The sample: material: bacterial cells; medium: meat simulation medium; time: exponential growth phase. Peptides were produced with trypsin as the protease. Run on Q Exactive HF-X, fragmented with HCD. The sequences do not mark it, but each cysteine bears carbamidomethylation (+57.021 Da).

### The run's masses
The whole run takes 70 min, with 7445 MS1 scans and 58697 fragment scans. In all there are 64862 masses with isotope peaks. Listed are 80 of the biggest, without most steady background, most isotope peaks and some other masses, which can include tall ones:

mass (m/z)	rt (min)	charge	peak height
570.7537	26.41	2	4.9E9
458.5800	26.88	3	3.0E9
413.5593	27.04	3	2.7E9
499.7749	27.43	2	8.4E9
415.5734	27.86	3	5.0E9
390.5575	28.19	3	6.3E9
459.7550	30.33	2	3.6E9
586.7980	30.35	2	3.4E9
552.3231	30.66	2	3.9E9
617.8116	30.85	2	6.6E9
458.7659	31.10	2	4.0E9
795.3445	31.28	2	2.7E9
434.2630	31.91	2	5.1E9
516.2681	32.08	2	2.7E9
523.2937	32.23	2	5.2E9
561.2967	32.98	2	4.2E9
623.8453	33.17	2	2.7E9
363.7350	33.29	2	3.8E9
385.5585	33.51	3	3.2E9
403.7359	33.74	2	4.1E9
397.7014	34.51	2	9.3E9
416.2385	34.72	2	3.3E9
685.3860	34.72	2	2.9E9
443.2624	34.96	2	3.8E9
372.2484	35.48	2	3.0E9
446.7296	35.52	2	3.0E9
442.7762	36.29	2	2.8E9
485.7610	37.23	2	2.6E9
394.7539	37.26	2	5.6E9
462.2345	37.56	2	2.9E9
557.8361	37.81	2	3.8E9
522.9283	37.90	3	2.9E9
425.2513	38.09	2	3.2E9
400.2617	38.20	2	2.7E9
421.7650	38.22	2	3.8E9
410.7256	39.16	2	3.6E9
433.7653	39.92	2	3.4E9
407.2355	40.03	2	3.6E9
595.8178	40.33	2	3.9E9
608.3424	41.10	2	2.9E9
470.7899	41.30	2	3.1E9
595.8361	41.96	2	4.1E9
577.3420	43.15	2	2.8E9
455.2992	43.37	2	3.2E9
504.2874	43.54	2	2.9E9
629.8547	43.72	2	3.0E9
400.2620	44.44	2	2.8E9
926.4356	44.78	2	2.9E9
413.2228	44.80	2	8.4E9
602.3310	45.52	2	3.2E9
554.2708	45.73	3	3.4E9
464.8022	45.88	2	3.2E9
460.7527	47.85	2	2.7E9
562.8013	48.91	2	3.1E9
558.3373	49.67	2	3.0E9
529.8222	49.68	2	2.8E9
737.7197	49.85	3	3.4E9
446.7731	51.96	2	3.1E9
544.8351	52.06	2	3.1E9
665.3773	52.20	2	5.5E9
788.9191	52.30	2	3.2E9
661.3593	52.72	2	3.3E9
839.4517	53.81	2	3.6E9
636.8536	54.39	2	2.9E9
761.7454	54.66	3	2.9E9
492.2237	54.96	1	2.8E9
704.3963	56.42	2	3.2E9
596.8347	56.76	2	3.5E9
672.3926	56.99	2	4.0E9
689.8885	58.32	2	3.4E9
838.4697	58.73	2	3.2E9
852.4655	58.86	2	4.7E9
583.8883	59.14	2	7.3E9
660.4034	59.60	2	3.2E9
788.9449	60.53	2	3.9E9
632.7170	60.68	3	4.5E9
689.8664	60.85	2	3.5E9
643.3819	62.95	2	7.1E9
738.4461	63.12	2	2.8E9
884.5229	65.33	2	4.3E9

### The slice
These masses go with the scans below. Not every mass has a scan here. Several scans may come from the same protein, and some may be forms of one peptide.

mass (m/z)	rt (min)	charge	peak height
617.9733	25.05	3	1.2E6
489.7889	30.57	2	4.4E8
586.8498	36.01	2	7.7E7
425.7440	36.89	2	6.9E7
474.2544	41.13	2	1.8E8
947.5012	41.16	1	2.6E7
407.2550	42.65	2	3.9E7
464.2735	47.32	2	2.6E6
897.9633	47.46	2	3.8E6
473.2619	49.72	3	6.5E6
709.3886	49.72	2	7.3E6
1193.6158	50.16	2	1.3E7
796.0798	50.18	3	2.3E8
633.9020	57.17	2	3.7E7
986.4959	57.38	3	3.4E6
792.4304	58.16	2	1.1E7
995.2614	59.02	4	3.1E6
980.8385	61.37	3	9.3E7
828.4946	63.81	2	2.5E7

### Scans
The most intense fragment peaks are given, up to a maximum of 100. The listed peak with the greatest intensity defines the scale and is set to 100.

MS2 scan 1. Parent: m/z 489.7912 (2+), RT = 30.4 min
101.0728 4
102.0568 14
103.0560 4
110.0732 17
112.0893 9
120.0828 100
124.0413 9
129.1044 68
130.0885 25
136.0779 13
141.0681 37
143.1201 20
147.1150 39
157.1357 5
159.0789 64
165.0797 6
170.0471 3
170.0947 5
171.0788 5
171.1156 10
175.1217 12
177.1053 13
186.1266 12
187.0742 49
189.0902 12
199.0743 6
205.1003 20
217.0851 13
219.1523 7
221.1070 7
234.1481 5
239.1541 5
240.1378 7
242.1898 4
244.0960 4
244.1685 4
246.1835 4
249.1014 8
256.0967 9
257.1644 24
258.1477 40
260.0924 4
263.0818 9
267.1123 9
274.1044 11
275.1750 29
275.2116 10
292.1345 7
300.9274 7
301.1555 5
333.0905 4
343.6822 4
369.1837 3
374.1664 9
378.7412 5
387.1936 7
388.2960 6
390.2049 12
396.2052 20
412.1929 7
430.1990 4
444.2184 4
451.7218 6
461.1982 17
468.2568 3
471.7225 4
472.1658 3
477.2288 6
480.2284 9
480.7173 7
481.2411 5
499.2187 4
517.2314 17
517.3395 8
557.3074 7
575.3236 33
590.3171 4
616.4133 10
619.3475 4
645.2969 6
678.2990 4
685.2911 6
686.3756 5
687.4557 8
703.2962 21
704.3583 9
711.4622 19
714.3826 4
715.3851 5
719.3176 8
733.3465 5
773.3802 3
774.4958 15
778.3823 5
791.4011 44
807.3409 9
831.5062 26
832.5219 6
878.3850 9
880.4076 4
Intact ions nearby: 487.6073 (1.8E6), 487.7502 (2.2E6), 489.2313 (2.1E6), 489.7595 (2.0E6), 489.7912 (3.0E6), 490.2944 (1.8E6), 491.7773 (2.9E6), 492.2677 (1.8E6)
Peptide call: FGSAVEIKK (99%)
Fragment annotation: 102.06 [immonium E], 120.08 [immonium F], 129.10 [y1-H2O], 130.09 [y1-NH3], 147.12 [y1], 177.11 [a2], 205.10 [b2], 240.14 [int(SAV-H2O)], 258.15 [int(SAV)], 275.21 [y2], 292.13 [b3], 378.74 [y7-H2O^2], 387.19 [int(SAVE)], 388.30 [y3], 517.34 [y4], 616.41 [y5], 687.46 [y6], 831.51 [y8]

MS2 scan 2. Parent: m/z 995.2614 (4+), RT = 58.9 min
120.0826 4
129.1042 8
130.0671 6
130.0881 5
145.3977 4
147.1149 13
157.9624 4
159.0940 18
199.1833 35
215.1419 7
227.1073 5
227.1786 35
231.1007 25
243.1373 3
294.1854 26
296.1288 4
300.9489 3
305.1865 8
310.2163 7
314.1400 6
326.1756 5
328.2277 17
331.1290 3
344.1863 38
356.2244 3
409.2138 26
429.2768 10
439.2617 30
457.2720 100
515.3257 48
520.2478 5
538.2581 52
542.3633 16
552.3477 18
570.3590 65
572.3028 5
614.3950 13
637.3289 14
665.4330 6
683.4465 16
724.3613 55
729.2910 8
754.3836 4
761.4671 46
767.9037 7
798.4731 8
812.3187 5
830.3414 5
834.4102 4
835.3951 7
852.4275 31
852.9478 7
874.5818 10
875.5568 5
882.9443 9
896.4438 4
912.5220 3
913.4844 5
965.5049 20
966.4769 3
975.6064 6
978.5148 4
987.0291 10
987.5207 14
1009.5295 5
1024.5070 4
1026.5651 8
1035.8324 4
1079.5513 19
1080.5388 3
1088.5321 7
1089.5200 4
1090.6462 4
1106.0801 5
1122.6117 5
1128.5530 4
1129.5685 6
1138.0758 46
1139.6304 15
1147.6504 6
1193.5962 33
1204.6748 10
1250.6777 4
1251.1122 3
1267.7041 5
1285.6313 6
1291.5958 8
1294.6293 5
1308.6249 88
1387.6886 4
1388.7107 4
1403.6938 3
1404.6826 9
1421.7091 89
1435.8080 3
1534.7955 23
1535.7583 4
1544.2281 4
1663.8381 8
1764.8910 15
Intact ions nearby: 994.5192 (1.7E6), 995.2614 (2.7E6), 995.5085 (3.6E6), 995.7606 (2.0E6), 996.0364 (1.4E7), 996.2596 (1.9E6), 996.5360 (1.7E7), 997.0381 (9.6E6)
Peptide call: IDKPDANPDNVM(ox)QALTEHGLVPESWGGDTIFVPISAK (90%)
Fragment annotation: 120.08 [immonium F], 129.10 [y1-H2O], 130.09 [y1-NH3], 147.11 [y1], 159.09 [immonium W], 296.13 [int(PES-H2O)], 305.19 [y3], 310.22 [int(LVP)], 314.14 [int(PES)], 326.18 [int(VPE)], 331.13 [int(GGDT)], 344.19 [int(LTE)], 439.26 [int(LVPE)], 515.33 [y5], 614.40 [y6], 754.38 [b7], 761.47 [y7], 834.41 [b23^3], 966.48 [b9], 975.61 [y9], 978.51 [y19-NH3^2], 987.03 [y19^2], 1088.53 [b20^2], 1129.57 [b21-NH3^2], 1138.08 [b21^2], 1147.65 [y11], 1204.67 [y12], 1251.11 [b23^2], 1285.63 [b24-H2O^2], 1294.63 [b24^2], 1308.62 [b12-H2O], 1387.69 [b25^2], 1544.23 [b29-NH3^2]
Probably mixed in: IITEIIDNNLQSVEDFK (2+), giving 227.18 [b2], 294.19 [y2], 328.23 [b3], 409.21 [y3], 457.27 [b4], 538.26 [y4], 570.36 [b5], 637.33 [y5], 683.45 [b6], 724.36 [y6], 798.47 [b7], 912.52 [b8], 965.50 [y8], 1026.57 [b9], 1079.55 [y9], 1193.60 [y10], 1267.70 [b11], 1421.71 [y12], 1534.80 [y13], 1663.84 [y14], 1764.89 [y15]

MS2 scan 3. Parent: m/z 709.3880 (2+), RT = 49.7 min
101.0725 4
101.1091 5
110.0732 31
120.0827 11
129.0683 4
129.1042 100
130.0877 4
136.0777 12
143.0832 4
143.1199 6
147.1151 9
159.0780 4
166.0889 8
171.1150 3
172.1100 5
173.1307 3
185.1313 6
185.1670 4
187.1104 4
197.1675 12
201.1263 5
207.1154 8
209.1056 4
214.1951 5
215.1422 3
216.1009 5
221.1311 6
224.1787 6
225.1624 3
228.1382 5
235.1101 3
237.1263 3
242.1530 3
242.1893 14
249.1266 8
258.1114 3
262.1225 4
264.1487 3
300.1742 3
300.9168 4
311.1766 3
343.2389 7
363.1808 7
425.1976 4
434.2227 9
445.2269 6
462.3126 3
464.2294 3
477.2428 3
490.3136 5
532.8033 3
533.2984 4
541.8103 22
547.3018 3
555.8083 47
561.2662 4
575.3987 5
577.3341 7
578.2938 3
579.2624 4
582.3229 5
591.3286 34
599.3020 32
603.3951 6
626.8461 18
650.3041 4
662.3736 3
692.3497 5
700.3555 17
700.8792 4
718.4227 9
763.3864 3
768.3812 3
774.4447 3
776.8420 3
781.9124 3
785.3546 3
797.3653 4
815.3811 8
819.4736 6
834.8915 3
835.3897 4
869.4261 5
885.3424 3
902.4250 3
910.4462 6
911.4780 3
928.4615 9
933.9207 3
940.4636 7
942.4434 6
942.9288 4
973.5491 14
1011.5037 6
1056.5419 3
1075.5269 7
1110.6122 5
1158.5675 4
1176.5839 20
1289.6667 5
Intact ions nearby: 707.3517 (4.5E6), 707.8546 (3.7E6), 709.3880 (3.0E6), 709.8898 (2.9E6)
Peptide call: KITFLDTPGHAAF (99%)
Fragment annotation: 101.11 [a1], 110.07 [immonium H], 120.08 [immonium F], 143.08 [int(AA)], 166.09 [y1], 209.11 [int(HA)], 214.20 [a2], 215.14 [int(IT)], 221.13 [int(TF-CO)], 224.18 [b2-H2O], 225.16 [b2-NH3], 237.13 [y2], 242.19 [b2], 249.13 [int(TF)], 343.24 [b3], 363.18 [int(PGHA)], 434.22 [int(PGHAA)], 445.23 [y4], 462.31 [a4], 477.24 [int(TFLD)], 490.31 [b4], 555.81 [b10^2], 575.40 [a5], 582.32 [b11-H2O^2], 591.33 [b11^2], 599.30 [y6], 603.40 [b5], 626.85 [b12^2], 700.36 [y7], 700.88 [prec-NH3^2], 718.42 [b6], 797.37 [y8-H2O], 815.38 [y8], 819.47 [b7], 910.45 [y9-H2O], 928.46 [y9], 973.55 [b9], 1075.53 [y10], 1110.61 [b10], 1158.57 [y11-H2O], 1176.58 [y11], 1289.67 [y12]

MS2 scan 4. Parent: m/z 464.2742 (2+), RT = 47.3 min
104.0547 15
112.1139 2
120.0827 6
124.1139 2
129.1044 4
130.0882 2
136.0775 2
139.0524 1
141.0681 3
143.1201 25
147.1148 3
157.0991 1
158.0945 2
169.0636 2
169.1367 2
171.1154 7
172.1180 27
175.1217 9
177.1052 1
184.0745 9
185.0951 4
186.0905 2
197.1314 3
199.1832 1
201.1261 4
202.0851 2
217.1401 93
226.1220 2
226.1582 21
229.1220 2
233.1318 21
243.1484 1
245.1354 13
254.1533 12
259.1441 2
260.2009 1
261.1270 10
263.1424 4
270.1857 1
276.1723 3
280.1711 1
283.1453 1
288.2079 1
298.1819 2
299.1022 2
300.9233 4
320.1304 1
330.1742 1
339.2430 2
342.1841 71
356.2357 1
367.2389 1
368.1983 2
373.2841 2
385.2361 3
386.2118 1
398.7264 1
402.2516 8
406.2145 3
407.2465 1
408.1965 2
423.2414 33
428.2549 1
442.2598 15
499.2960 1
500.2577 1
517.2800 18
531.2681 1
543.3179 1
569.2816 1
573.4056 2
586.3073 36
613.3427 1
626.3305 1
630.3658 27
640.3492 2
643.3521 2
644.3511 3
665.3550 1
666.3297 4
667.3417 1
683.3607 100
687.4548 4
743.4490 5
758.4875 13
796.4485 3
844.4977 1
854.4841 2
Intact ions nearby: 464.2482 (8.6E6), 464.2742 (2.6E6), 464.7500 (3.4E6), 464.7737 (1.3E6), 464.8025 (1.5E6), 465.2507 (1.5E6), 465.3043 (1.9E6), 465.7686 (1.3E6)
Peptide call: T(-h2o)TLLDNLR (35%) or TT(-h2o)LLDNLR (5%)
These differ only in where the modification sits.
Fragment annotation, taking the likeliest candidate: 157.10 [a2], 158.09 [y1-NH3], 175.12 [y1], 185.10 [b2], 259.14 [y4^2], 270.19 [a3], 280.17 [b3-H2O], 288.21 [y2], 298.18 [b3], 402.25 [y3], 500.26 [y4-NH3], 517.28 [y4], 613.34 [y5-NH3], 630.37 [y5], 743.45 [y6], 844.50 [y7]

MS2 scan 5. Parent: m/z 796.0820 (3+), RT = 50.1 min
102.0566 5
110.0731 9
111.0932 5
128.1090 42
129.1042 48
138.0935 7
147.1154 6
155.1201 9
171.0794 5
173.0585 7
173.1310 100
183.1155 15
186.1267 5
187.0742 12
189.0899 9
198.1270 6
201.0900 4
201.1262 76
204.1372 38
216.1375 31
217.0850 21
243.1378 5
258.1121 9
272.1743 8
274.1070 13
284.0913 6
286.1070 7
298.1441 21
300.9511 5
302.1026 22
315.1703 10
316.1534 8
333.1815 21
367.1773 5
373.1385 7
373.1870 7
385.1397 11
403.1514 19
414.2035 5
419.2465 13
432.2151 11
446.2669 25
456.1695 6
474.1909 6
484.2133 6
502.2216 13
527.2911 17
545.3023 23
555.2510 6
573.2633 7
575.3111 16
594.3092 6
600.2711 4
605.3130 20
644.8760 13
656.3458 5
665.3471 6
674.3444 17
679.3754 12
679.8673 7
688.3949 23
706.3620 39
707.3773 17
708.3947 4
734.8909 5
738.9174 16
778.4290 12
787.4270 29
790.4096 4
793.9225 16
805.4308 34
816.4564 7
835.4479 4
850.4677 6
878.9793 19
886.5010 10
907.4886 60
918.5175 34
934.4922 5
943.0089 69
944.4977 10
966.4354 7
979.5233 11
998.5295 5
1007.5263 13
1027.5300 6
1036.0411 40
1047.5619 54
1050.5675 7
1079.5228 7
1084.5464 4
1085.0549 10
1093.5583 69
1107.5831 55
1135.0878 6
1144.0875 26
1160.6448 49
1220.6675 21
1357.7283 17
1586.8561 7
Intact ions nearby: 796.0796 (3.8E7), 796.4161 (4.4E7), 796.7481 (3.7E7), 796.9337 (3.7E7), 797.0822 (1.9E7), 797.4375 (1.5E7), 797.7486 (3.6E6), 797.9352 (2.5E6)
Peptide call: VTDGEAGGITQHIGAYQLELEGK (99%)
Fragment annotation: 102.06 [immonium E], 110.07 [immonium H], 129.10 [y1-H2O], 147.12 [y1], 173.06 [int(DG)], 173.13 [a2], 183.12 [b2-H2O], 186.13 [y2-H2O], 187.07 [int(GE)], 201.09 [int(EA)], 201.13 [b2], 204.14 [y2], 243.14 [int(LE)], 258.11 [int(GEA)], 274.11 [int(TDG)], 284.09 [int(DGE-H2O)], 298.14 [b3-H2O], 302.10 [int(DGE)], 315.17 [y3-H2O], 316.15 [b3], 333.18 [y3], 367.18 [int(TQH)], 373.14 [int(DGEA)], 403.15 [int(TDGE)], 446.27 [y4], 484.21 [b5-H2O], 502.22 [b5], 555.25 [b6-H2O], 573.26 [b6], 575.31 [y5], 679.38 [y12^2], 688.39 [y6], 734.89 [y13-NH3^2], 790.41 [prec-NH3^3], 793.92 [y14^2], 816.46 [y7], 850.47 [y15^2], 878.98 [y16^2], 907.49 [y17^2], 934.49 [y18-NH3^2], 943.01 [y18^2], 979.52 [y8], 998.53 [y19-H2O^2], 1007.53 [y19^2], 1027.53 [b20^2], 1036.04 [y20^2], 1050.57 [y9], 1084.55 [y21-H2O^2], 1085.05 [y21-H2O^2 iso1], 1093.56 [y21^2], 1107.58 [y10], 1144.09 [y22^2], 1220.67 [y11], 1357.73 [y12]
Probably mixed in: DTSKLELVTGEFPR (2+), giving 217.09 [b2], 272.17 [y2], 419.25 [y3], 432.22 [b4], 545.30 [b5], 605.31 [y5], 674.34 [b6], 706.36 [y6], 787.43 [b7], 805.43 [y7], 886.50 [b8], 918.52 [y8], 1047.56 [y9], 1160.64 [y10]

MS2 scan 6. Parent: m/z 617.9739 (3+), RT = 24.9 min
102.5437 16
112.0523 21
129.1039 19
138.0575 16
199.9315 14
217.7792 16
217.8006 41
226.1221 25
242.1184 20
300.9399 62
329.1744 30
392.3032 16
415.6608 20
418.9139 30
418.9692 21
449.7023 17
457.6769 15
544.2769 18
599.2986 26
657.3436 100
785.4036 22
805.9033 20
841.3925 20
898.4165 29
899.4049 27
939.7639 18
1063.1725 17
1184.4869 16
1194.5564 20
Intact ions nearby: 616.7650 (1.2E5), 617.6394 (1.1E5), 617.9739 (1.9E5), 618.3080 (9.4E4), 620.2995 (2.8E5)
Peptide call: not identified

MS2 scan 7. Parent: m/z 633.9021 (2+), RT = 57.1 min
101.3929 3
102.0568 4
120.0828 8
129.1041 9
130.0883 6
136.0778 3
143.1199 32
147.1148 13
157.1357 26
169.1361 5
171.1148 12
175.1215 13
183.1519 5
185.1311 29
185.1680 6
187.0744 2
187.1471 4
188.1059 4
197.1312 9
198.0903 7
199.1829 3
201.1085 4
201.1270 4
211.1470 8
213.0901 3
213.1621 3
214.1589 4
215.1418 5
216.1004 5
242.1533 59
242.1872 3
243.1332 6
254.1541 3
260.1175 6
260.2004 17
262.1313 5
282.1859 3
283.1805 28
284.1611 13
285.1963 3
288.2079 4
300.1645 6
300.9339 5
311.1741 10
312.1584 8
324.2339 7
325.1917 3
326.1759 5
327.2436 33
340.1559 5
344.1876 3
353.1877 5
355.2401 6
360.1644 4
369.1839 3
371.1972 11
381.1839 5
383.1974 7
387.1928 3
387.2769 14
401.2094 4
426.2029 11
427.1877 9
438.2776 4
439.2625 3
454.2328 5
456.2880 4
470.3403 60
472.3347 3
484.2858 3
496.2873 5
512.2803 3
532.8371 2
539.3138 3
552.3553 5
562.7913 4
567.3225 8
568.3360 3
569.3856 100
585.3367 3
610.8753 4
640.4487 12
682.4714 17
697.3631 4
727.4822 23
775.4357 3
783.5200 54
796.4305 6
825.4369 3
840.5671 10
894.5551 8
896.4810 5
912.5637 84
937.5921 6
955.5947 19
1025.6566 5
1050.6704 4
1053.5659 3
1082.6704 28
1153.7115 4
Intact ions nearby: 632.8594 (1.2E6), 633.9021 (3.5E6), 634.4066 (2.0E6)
Peptide call: LAGIETIPAIIR (99%)
Fragment annotation: 102.06 [immonium E], 143.12 [int(GI-CO)], 157.14 [a2], 171.11 [int(GI)], 175.12 [y1], 183.15 [int(IP-CO)], 185.13 [b2], 187.15 [int(TI-CO)], 197.13 [int(TI-H2O)], 211.15 [int(IP)], 214.16 [a3], 215.14 [int(TI)], 242.15 [b3], 282.19 [int(IPA)], 288.21 [y2], 326.18 [int(IET-H2O)], 327.24 [a4], 344.19 [int(IET)], 355.24 [b4], 371.20 [int(AGIE)], 401.21 [int(GIET)], 456.29 [a5], 472.33 [y4], 484.29 [b5], 532.84 [y10-H2O^2], 552.36 [y5-NH3], 567.32 [b6-H2O], 569.39 [y5], 585.34 [b6], 682.47 [y6], 783.52 [y7], 894.56 [y8-H2O], 912.56 [y8], 1025.66 [y9], 1082.67 [y10], 1153.71 [y11]

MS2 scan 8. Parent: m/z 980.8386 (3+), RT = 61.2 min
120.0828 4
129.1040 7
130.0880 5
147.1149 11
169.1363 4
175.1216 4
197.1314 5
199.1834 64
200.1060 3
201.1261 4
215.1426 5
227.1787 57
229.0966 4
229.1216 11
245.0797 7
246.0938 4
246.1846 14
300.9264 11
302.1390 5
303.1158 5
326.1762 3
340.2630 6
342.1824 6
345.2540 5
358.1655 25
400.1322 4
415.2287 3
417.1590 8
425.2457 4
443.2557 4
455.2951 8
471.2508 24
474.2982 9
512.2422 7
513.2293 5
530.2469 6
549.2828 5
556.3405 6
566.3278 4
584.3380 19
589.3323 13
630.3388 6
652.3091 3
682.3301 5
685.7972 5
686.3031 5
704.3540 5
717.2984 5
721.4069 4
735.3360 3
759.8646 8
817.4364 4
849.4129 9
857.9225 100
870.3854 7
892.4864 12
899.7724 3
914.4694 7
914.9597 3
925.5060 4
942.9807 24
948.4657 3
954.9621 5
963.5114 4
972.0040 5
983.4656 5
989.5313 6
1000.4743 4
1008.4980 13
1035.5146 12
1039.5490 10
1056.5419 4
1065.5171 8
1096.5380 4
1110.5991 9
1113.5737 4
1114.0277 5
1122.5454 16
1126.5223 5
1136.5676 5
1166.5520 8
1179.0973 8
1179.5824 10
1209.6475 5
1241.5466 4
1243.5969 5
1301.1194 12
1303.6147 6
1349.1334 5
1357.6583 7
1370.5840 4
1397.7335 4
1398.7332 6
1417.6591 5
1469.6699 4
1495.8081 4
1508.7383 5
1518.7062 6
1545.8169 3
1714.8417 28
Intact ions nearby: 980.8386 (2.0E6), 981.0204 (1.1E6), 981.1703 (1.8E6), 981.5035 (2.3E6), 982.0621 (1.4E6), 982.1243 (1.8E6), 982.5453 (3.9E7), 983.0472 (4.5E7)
Peptide call: LIIDELNNMGIPVTNHMSMLDDEVVK (99%)
Fragment annotation: 129.10 [y1-H2O], 130.09 [y1-NH3], 147.11 [y1], 169.14 [int(PV-CO)], 197.13 [int(PV)], 199.18 [a2], 201.13 [int(VT)], 227.18 [b2], 229.10 [int(NN)], 229.12 [int(ID)], 245.08 [int(DE)], 246.09 [int(NM)], 246.18 [y2], 303.12 [int(NMG)], 340.26 [b3], 342.18 [int(LNN)], 345.25 [y3], 358.17 [int(IDE)], 417.16 [int(NNMG)], 455.30 [b4], 471.25 [int(IIDE)], 474.30 [y4], 549.28 [int(PVTNH)], 556.34 [a5], 566.33 [b5-H2O], 584.34 [b5], 589.33 [y5], 652.31 [y11^2], 704.35 [y6], 759.86 [y13^2], 817.44 [y7], 849.41 [y15-NH3^2], 857.92 [y15^2], 914.47 [y16^2], 925.51 [b8], 942.98 [y17^2], 948.47 [y8], 1008.50 [y18^2], 1035.51 [y9], 1056.54 [b9], 1065.52 [y19^2], 1096.54 [b10-NH3], 1113.57 [b10], 1114.03 [y20-NH3^2], 1122.55 [y20^2], 1166.55 [y10], 1179.10 [y21^2], 1209.65 [b11-NH3], 1243.60 [y22^2], 1301.12 [y23^2], 1303.61 [y11], 1349.13 [y24-NH3^2], 1357.66 [y24^2], 1417.66 [y12], 1518.71 [y13], 1714.84 [y15]

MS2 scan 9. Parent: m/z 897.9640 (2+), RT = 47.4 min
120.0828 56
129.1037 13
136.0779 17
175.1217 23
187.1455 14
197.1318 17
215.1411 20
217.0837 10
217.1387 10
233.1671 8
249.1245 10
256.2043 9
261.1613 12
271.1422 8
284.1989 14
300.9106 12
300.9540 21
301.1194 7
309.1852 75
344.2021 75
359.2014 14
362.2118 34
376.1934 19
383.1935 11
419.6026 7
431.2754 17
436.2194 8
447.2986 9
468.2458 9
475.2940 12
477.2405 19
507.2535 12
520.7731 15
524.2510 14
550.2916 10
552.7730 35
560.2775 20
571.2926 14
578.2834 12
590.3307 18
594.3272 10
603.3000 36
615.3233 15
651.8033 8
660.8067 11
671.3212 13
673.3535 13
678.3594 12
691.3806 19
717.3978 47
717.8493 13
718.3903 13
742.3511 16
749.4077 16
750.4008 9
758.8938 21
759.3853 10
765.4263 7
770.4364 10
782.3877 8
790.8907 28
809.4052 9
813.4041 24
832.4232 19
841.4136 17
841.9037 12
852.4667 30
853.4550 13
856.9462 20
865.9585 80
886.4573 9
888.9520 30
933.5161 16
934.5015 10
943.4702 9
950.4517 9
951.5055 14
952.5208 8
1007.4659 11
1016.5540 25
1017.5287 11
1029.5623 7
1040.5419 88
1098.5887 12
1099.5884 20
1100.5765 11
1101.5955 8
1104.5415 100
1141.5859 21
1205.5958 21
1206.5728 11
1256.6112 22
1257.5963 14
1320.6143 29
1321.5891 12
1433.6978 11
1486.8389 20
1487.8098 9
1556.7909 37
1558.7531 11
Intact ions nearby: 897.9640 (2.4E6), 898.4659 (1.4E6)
Peptide call: ITFLDTPGHAAFTTM(ox)R (90%)
Fragment annotation: 120.08 [immonium F], 175.12 [y1], 187.15 [a2], 197.13 [b2-H2O], 215.14 [b2], 344.20 [b3-H2O], 362.21 [b3], 376.19 [int(FLD)], 447.30 [a4], 475.29 [b4], 477.24 [int(TFLD)], 520.77 [y10-CH4SO^2], 524.25 [y4], 552.77 [y10^2], 590.33 [b5], 603.30 [y11^2], 651.80 [y12-H2O^2], 660.81 [y12^2], 671.32 [y5], 673.35 [b6-H2O], 678.36 [y6-CH4SO], 691.38 [b6], 742.35 [y6], 758.89 [y14-CH4SO^2], 782.39 [y14-NH3^2], 790.89 [y14^2], 813.40 [y7], 832.42 [y15-H2O^2], 841.41 [y15^2], 865.96 [prec-CH4SO^2], 886.46 [y8-CH4SO], 888.95 [prec-H2O^2], 950.45 [y8], 1007.47 [y9], 1040.54 [y10-CH4SO], 1104.54 [y10], 1141.59 [y11-CH4SO], 1205.60 [y11], 1256.61 [y12-CH4SO], 1320.61 [y12], 1433.70 [y13], 1556.79 [b15-CH4SO]

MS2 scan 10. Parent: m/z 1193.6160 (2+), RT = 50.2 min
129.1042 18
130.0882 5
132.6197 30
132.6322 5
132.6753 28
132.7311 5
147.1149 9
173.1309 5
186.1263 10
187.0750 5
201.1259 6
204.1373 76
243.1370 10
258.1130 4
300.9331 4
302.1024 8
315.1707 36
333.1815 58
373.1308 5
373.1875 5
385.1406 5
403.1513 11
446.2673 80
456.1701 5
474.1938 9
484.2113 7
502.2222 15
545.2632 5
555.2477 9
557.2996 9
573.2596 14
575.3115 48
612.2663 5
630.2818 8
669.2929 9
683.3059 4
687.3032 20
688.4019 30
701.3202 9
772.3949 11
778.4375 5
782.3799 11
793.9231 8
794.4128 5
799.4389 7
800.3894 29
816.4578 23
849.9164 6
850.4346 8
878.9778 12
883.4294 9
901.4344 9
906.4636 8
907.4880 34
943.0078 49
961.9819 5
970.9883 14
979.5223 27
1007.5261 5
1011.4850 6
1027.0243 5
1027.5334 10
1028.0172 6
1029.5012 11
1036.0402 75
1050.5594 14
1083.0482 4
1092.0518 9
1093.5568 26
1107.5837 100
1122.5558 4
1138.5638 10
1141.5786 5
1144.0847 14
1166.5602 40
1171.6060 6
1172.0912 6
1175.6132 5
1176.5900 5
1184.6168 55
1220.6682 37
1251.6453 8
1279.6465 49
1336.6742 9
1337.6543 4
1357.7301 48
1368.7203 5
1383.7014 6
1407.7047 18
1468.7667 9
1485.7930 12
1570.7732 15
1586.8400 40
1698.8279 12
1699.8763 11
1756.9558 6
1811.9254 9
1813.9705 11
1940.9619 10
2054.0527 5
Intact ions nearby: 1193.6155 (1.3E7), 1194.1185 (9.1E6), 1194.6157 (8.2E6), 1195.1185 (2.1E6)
Same neutral mass as scan 5, in a different charge state and at about the same time. Recurring here: scan 5's y14^2, y16^2, y17^2, y18^2, y19^2, y20^2, y21^2 and y22^2.
Peptide call: VTDGEAGGITQHIGAYQLELEGK (99%)
Fragment annotation: 129.10 [y1-H2O], 130.09 [y1-NH3], 147.11 [y1], 173.13 [a2], 186.13 [y2-H2O], 187.08 [int(GE)], 201.13 [b2], 204.14 [y2], 243.14 [int(LE)], 258.11 [int(GEA)], 302.10 [int(DGE)], 315.17 [y3-H2O], 333.18 [y3], 403.15 [int(TDGE)], 446.27 [y4], 484.21 [b5-H2O], 502.22 [b5], 545.26 [a6], 555.25 [b6-H2O], 557.30 [y5-H2O], 573.26 [b6], 575.31 [y5], 612.27 [b7-H2O], 630.28 [b7], 669.29 [b8-H2O], 687.30 [b8], 688.40 [y6], 772.39 [a9], 782.38 [b9-H2O], 793.92 [y14^2], 800.39 [b9], 816.46 [y7], 849.92 [b17^2], 878.98 [y16^2], 883.43 [b10-H2O], 901.43 [b10], 906.46 [b18^2], 907.49 [y17^2], 943.01 [y18^2], 961.98 [b19-H2O^2], 970.99 [b19^2], 979.52 [y8], 1007.53 [y19^2], 1011.49 [b11-H2O], 1027.53 [b20^2], 1029.50 [b11], 1036.04 [y20^2], 1050.56 [y9], 1083.05 [b21-H2O^2], 1092.05 [b21^2], 1093.56 [y21^2], 1107.58 [y10], 1138.56 [a12], 1144.08 [y22^2], 1166.56 [b12], 1184.62 [prec-H2O^2], 1220.67 [y11], 1251.65 [a13], 1279.65 [b13], 1336.67 [b14], 1357.73 [y12], 1407.70 [b15], 1468.77 [y13-NH3], 1485.79 [y13], 1570.77 [b16], 1586.84 [y14], 1698.83 [b17], 1756.96 [y16], 1811.93 [b18], 1813.97 [y17], 1940.96 [b19], 2054.05 [b20]

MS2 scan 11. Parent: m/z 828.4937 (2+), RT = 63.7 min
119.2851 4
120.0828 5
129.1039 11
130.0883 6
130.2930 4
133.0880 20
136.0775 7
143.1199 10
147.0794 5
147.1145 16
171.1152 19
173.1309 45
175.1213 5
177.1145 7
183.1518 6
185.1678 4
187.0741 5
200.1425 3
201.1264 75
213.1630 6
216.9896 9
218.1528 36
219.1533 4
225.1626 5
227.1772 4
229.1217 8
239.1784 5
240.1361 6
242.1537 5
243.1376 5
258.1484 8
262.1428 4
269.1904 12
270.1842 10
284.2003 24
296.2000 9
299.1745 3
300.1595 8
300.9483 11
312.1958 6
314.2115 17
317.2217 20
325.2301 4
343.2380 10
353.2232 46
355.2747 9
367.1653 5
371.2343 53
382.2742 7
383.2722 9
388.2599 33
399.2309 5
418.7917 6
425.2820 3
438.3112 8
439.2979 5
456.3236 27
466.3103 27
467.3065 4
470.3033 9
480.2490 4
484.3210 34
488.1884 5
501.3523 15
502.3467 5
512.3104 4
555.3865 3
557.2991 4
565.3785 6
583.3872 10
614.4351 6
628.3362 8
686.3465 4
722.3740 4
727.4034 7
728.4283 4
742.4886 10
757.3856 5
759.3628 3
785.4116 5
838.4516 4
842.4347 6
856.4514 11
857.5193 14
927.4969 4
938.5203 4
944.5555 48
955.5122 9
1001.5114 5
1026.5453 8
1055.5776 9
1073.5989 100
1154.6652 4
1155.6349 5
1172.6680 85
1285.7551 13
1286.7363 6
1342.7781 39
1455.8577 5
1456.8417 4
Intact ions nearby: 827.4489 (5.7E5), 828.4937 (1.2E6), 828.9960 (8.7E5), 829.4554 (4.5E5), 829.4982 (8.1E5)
Peptide call: SLLGLVESDQLLAVAK (99%)
Fragment annotation: 129.10 [y1-H2O], 130.09 [y1-NH3], 143.12 [int(LG-CO)], 147.11 [y1], 171.12 [int(LG)], 173.13 [a2], 185.17 [int(LV-CO)], 200.14 [y2-H2O], 201.13 [b2], 213.16 [int(LV)], 218.15 [y2], 227.18 [int(LL)], 229.12 [int(VE)], 242.15 [int(QL)], 270.18 [int(GLV)], 284.20 [int(LLG)], 296.20 [b3-H2O], 314.21 [b3], 317.22 [y3], 343.24 [a4], 353.22 [b4-H2O], 371.23 [b4], 383.27 [int(LGLV)], 388.26 [y4], 399.23 [int(GLVE)], 456.32 [a5], 466.31 [b5-H2O], 484.32 [b5], 501.35 [y5], 565.38 [b6-H2O], 583.39 [b6], 614.44 [y6], 728.43 [y14^2], 742.49 [y7], 857.52 [y8], 944.56 [y9], 1055.58 [y10-H2O], 1073.60 [y10], 1154.67 [y11-H2O], 1155.63 [b11], 1172.67 [y11], 1285.76 [y12], 1342.78 [y13], 1455.86 [y14]

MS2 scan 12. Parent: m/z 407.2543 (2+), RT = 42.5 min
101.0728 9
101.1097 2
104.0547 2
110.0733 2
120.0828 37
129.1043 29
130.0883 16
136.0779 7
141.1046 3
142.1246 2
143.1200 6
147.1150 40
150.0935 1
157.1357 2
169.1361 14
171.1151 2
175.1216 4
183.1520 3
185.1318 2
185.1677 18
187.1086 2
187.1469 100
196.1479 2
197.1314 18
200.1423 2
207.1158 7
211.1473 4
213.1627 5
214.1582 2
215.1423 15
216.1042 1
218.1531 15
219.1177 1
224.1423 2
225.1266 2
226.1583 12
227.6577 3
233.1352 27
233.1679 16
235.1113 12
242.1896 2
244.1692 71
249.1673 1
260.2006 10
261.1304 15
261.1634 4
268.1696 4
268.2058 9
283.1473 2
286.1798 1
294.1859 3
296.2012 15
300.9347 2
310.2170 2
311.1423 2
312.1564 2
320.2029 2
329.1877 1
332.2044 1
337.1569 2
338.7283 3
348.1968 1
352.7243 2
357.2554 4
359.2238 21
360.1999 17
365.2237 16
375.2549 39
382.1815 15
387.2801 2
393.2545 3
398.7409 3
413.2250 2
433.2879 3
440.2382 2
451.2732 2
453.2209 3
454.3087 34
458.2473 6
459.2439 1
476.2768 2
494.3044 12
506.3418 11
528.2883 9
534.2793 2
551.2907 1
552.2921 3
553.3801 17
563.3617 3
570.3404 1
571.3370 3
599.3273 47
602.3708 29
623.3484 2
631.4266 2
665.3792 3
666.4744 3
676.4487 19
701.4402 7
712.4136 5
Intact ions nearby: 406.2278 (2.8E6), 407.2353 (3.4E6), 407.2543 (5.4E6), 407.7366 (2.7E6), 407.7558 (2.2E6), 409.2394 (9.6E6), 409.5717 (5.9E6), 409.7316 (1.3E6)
Peptide call: M(ox)LVPLPK (99%)
Fragment annotation: 101.11 [immonium K], 104.05 [immonium M], 129.10 [y1-H2O], 130.09 [y1-NH3], 147.12 [y1], 197.13 [b2-CH4SO], 226.16 [y2-H2O], 227.66 [y4^2], 233.14 [a2], 244.17 [y2], 261.13 [b2], 296.20 [b3-CH4SO], 310.22 [int(LVP)], 332.20 [a3], 357.26 [y3], 360.20 [b3], 375.25 [prec-CH4SO^2], 393.25 [b4-CH4SO], 398.74 [prec-NH3^2], 454.31 [y4], 506.34 [b5-CH4SO], 553.38 [y5], 570.34 [b5]
Probably mixed in: TLAYFAK (2+), giving 215.14 [b2], 218.15 [y2], 286.18 [b3], 365.22 [y3], 528.29 [y4], 599.33 [y5], 712.41 [y6]

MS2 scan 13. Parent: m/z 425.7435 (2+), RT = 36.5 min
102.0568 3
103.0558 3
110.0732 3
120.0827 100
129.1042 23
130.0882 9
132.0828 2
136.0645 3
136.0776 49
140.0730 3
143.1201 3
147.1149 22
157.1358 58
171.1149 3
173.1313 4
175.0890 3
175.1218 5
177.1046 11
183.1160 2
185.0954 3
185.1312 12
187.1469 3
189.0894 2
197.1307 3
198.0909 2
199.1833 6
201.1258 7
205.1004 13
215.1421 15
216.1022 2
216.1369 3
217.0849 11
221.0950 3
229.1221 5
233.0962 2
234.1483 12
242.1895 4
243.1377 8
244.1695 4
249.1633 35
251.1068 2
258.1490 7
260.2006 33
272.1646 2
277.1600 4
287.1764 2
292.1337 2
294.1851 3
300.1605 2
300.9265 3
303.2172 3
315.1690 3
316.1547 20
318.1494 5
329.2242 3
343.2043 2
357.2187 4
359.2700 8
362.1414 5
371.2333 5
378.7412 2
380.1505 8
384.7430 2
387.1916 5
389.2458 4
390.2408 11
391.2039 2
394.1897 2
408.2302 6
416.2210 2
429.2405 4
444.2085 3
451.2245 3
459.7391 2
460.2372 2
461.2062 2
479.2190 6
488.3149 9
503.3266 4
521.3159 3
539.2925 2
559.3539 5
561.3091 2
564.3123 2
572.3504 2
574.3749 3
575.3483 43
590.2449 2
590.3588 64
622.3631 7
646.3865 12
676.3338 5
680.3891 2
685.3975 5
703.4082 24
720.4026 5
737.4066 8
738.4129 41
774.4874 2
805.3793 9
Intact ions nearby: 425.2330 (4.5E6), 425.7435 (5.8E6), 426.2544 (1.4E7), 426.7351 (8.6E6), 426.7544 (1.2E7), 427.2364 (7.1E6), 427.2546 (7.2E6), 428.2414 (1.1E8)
Compared with scan 1, this peptide measures about 128.10 Da lighter. Recurring here: scan 1's b2, b3 and y1. Shifted by that mass: scan 1's y3 to 260.20 (y2 here), y4 to 389.25 (y3 here), y5 to 488.31 (y4 here), y6 to 559.35 (y5 here), y8 to 703.41 (y7 here).
Peptide call: FGSAVEIK (99%)
Fragment annotation: 102.06 [immonium E], 120.08 [immonium F], 129.10 [y1-H2O], 130.09 [y1-NH3], 147.11 [y1], 177.10 [a2], 198.09 [int(GSA-H2O)], 205.10 [b2], 216.10 [int(GSA)], 242.19 [y2-H2O], 258.15 [int(SAV)], 260.20 [y2], 292.13 [b3], 300.16 [int(AVE)], 315.17 [int(GSAV)], 343.20 [y7-H2O^2], 371.23 [y3-H2O], 387.19 [int(SAVE)], 389.25 [y3], 488.31 [y4], 559.35 [y5], 646.39 [y6], 685.40 [y7-H2O], 703.41 [y7]

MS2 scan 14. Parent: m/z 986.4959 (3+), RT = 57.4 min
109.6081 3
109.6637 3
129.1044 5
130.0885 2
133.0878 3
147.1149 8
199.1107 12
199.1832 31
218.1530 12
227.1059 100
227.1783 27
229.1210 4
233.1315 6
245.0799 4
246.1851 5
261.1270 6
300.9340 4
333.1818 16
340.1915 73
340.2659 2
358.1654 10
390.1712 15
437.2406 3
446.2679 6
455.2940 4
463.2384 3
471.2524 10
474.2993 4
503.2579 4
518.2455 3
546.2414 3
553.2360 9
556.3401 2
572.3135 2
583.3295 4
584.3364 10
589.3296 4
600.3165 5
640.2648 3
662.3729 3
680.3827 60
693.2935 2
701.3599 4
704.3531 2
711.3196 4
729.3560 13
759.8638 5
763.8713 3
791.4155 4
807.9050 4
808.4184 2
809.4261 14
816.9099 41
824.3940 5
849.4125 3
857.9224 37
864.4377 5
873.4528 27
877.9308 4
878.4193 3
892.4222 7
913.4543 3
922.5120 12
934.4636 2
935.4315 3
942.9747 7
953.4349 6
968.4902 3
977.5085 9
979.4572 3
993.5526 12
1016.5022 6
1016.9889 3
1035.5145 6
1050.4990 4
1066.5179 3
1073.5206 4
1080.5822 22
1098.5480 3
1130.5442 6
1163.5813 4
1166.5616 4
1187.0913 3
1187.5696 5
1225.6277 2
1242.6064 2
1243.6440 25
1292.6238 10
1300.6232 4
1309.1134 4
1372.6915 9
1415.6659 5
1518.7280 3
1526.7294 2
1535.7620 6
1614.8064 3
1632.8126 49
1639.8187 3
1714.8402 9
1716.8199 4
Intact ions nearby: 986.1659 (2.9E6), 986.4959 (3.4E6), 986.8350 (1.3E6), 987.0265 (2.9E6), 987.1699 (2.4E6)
Relative to scan 8, the neutral mass is about 16.97 Da heavier. Recurring here: that scan's y6, y9, y10, y13, y13^2, y15, y15^2 and y17^2. Shifted by that mass, divided by the ion's charge: that scan's b9 to 1073.52, b10 to 1130.54, y21^2 to 1187.57.
Peptide call: LIIDELNN(deam)M(ox)GIPVTNHMSMLDDEVVK (55%) or LIIDELN(deam)NM(ox)GIPVTNHMSMLDDEVVK (40%) or LIIDELNNM(ox)GIPVTNHMSMLDDEVVK via the M+1 peak (5%)
Fragment annotation, taking the likeliest candidate: 129.10 [y1-H2O], 130.09 [y1-NH3], 147.11 [y1], 199.18 [a2], 227.18 [b2], 246.19 [y2], 340.27 [b3], 358.17 [int(IDE)], 455.29 [b4], 471.25 [int(IIDE)], 474.30 [y4], 556.34 [a5], 584.34 [b5], 589.33 [y5], 704.35 [y6], 759.86 [y13^2], 849.41 [y15-NH3^2], 857.92 [y15^2], 934.46 [y17-NH3^2], 942.97 [y17^2], 1016.50 [y18^2], 1035.51 [y9], 1073.52 [b9], 1130.54 [b10], 1166.56 [y10], 1187.57 [y21^2], 1225.63 [b11-H2O], 1242.61 [b22^2], 1243.64 [b11], 1300.62 [y23-H2O^2], 1518.73 [y13], 1714.84 [y15]

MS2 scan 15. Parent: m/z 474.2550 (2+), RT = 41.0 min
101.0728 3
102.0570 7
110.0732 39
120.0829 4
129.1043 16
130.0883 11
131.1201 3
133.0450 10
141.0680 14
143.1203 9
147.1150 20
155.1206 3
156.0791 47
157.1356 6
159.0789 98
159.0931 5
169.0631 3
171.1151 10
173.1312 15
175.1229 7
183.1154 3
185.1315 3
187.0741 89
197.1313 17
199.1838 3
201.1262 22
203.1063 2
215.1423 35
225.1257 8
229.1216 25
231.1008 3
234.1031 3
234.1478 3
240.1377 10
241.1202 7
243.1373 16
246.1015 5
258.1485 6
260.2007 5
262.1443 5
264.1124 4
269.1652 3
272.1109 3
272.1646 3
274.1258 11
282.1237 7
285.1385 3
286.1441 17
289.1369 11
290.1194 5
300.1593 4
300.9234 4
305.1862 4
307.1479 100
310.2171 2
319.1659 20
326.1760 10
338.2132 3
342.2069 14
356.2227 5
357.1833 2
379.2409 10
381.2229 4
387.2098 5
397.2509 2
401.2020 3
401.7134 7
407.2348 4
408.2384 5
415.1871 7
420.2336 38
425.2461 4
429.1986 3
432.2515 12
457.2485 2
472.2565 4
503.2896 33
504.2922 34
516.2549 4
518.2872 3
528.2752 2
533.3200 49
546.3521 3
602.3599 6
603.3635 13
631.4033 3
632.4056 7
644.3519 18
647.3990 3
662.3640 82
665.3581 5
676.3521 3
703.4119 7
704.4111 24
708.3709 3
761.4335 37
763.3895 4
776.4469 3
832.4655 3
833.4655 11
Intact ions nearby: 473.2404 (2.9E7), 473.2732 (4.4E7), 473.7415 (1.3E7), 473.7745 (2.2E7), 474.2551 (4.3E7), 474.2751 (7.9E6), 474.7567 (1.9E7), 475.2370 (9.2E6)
Peptide call: DAVELICK (99%)
Fragment annotation: 102.06 [immonium E], 129.10 [y1-H2O], 130.09 [y1-NH3], 133.05 [immonium C(cam)], 143.12 [int(AV-CO)], 147.12 [y1], 159.08 [a2], 169.06 [b2-H2O], 171.12 [int(AV)], 187.07 [b2], 201.13 [int(VE-CO)], 229.12 [int(VE)], 258.15 [a3], 274.13 [int(IC)], 286.14 [b3], 289.14 [y2-H2O], 290.12 [y2-NH3], 300.16 [int(AVE)], 307.15 [y2], 338.21 [int(ELI-H2O)], 342.21 [int(VEL)], 356.22 [int(ELI)], 381.22 [y6^2], 387.21 [int(LIC)], 415.19 [b4], 420.23 [y3], 516.25 [int(ELIC)], 528.28 [b5], 533.32 [y4], 644.35 [y5-H2O], 662.36 [y5], 761.43 [y6], 832.47 [y7]
Probably mixed in: ELTVALGDK (2+), giving 243.14 [b2], 262.14 [y2], 319.17 [y3], 432.25 [y4], 503.29 [y5], 602.36 [y6], 703.41 [y7]

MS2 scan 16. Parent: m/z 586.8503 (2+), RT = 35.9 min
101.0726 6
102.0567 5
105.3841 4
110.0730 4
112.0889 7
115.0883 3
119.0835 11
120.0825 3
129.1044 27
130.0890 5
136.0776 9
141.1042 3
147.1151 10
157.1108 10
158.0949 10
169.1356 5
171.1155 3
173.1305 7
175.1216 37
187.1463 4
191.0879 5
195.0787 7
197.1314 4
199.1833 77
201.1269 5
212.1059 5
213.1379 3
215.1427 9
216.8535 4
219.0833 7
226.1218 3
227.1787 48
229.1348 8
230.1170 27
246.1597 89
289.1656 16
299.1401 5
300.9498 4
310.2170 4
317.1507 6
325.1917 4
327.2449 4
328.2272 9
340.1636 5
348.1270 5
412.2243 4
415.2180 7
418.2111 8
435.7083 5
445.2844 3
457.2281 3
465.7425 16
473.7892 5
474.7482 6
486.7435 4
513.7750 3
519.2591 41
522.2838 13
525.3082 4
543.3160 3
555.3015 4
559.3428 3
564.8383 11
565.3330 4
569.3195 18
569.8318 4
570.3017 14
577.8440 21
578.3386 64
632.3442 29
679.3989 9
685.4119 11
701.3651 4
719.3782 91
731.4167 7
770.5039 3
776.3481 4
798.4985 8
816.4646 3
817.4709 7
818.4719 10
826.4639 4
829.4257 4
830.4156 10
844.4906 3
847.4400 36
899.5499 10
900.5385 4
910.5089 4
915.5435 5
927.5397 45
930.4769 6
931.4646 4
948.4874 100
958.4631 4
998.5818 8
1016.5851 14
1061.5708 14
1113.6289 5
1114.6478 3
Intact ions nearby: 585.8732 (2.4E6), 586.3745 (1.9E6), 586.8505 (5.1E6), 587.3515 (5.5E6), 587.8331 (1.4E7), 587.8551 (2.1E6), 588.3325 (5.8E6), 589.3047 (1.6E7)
Peptide call: RTAIGSVIEAR (99%)
Fragment annotation: 102.06 [immonium E], 112.09 [immonium R-NH3], 157.11 [y1-H2O], 158.09 [y1-NH3], 175.12 [y1], 229.13 [y2-NH3], 246.16 [y2], 569.32 [b6-NH3], 577.84 [prec-H2O^2], 578.34 [prec-NH3^2], 685.41 [b7], 731.42 [y7], 770.50 [a8], 798.50 [b8], 844.49 [y8], 899.55 [a9], 910.51 [b9-NH3], 915.54 [y9], 927.54 [b9], 998.58 [b10], 1016.59 [y10]

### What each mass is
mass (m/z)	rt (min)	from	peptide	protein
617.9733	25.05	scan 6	unlabelled	-
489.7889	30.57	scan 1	FGSAVEIKK	parB
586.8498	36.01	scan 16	RTAIGSVIEAR	infB
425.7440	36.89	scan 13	FGSAVEIK	parB
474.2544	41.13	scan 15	DAVELICK	infB
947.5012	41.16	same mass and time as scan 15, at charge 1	DAVELICK	infB
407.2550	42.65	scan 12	M(ox)LVPLPK	infB
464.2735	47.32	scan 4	T(-h2o)TLLDNLR (only a guess)	infB, if the peptide is right
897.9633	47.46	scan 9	ITFLDTPGHAAFTTM(ox)R	infB
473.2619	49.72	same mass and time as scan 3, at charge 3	KITFLDTPGHAAF	infB
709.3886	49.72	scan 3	KITFLDTPGHAAF	infB
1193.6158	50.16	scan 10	VTDGEAGGITQHIGAYQLELEGK	infB
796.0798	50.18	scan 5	VTDGEAGGITQHIGAYQLELEGK	infB
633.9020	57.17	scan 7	LAGIETIPAIIR	parB
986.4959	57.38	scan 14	LIIDELNN(deam)M(ox)GIPVTNHMSMLDDEVVK (modification uncertain)	infB
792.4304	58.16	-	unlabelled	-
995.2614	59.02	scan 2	IDKPDANPDNVM(ox)QALTEHGLVPESWGGDTIFVPISAK	infB
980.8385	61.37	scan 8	LIIDELNNMGIPVTNHMSMLDDEVVK	infB
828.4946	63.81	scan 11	SLLGLVESDQLLAVAK	parB

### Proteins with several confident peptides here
- Scans 1, 7, 11 and 13: 4 peptides of Chromosome partitioning protein ParB (parB, A0A1D2LMS2). These scans cover residues 87-98, 182-197 and 249-257 of its 285 residues.
- Scans 2, 3, 5, 8, 9, 10, 12, 14, 15 and 16: 8 peptides of Translation initiation factor IF-2 (infB, A0A1D2K5S3). These scans cover residues 19-44, 186-192, 236-243, 302-341, 386-422 and 449-459 of its 777 residues. Scan 4 may belong here too.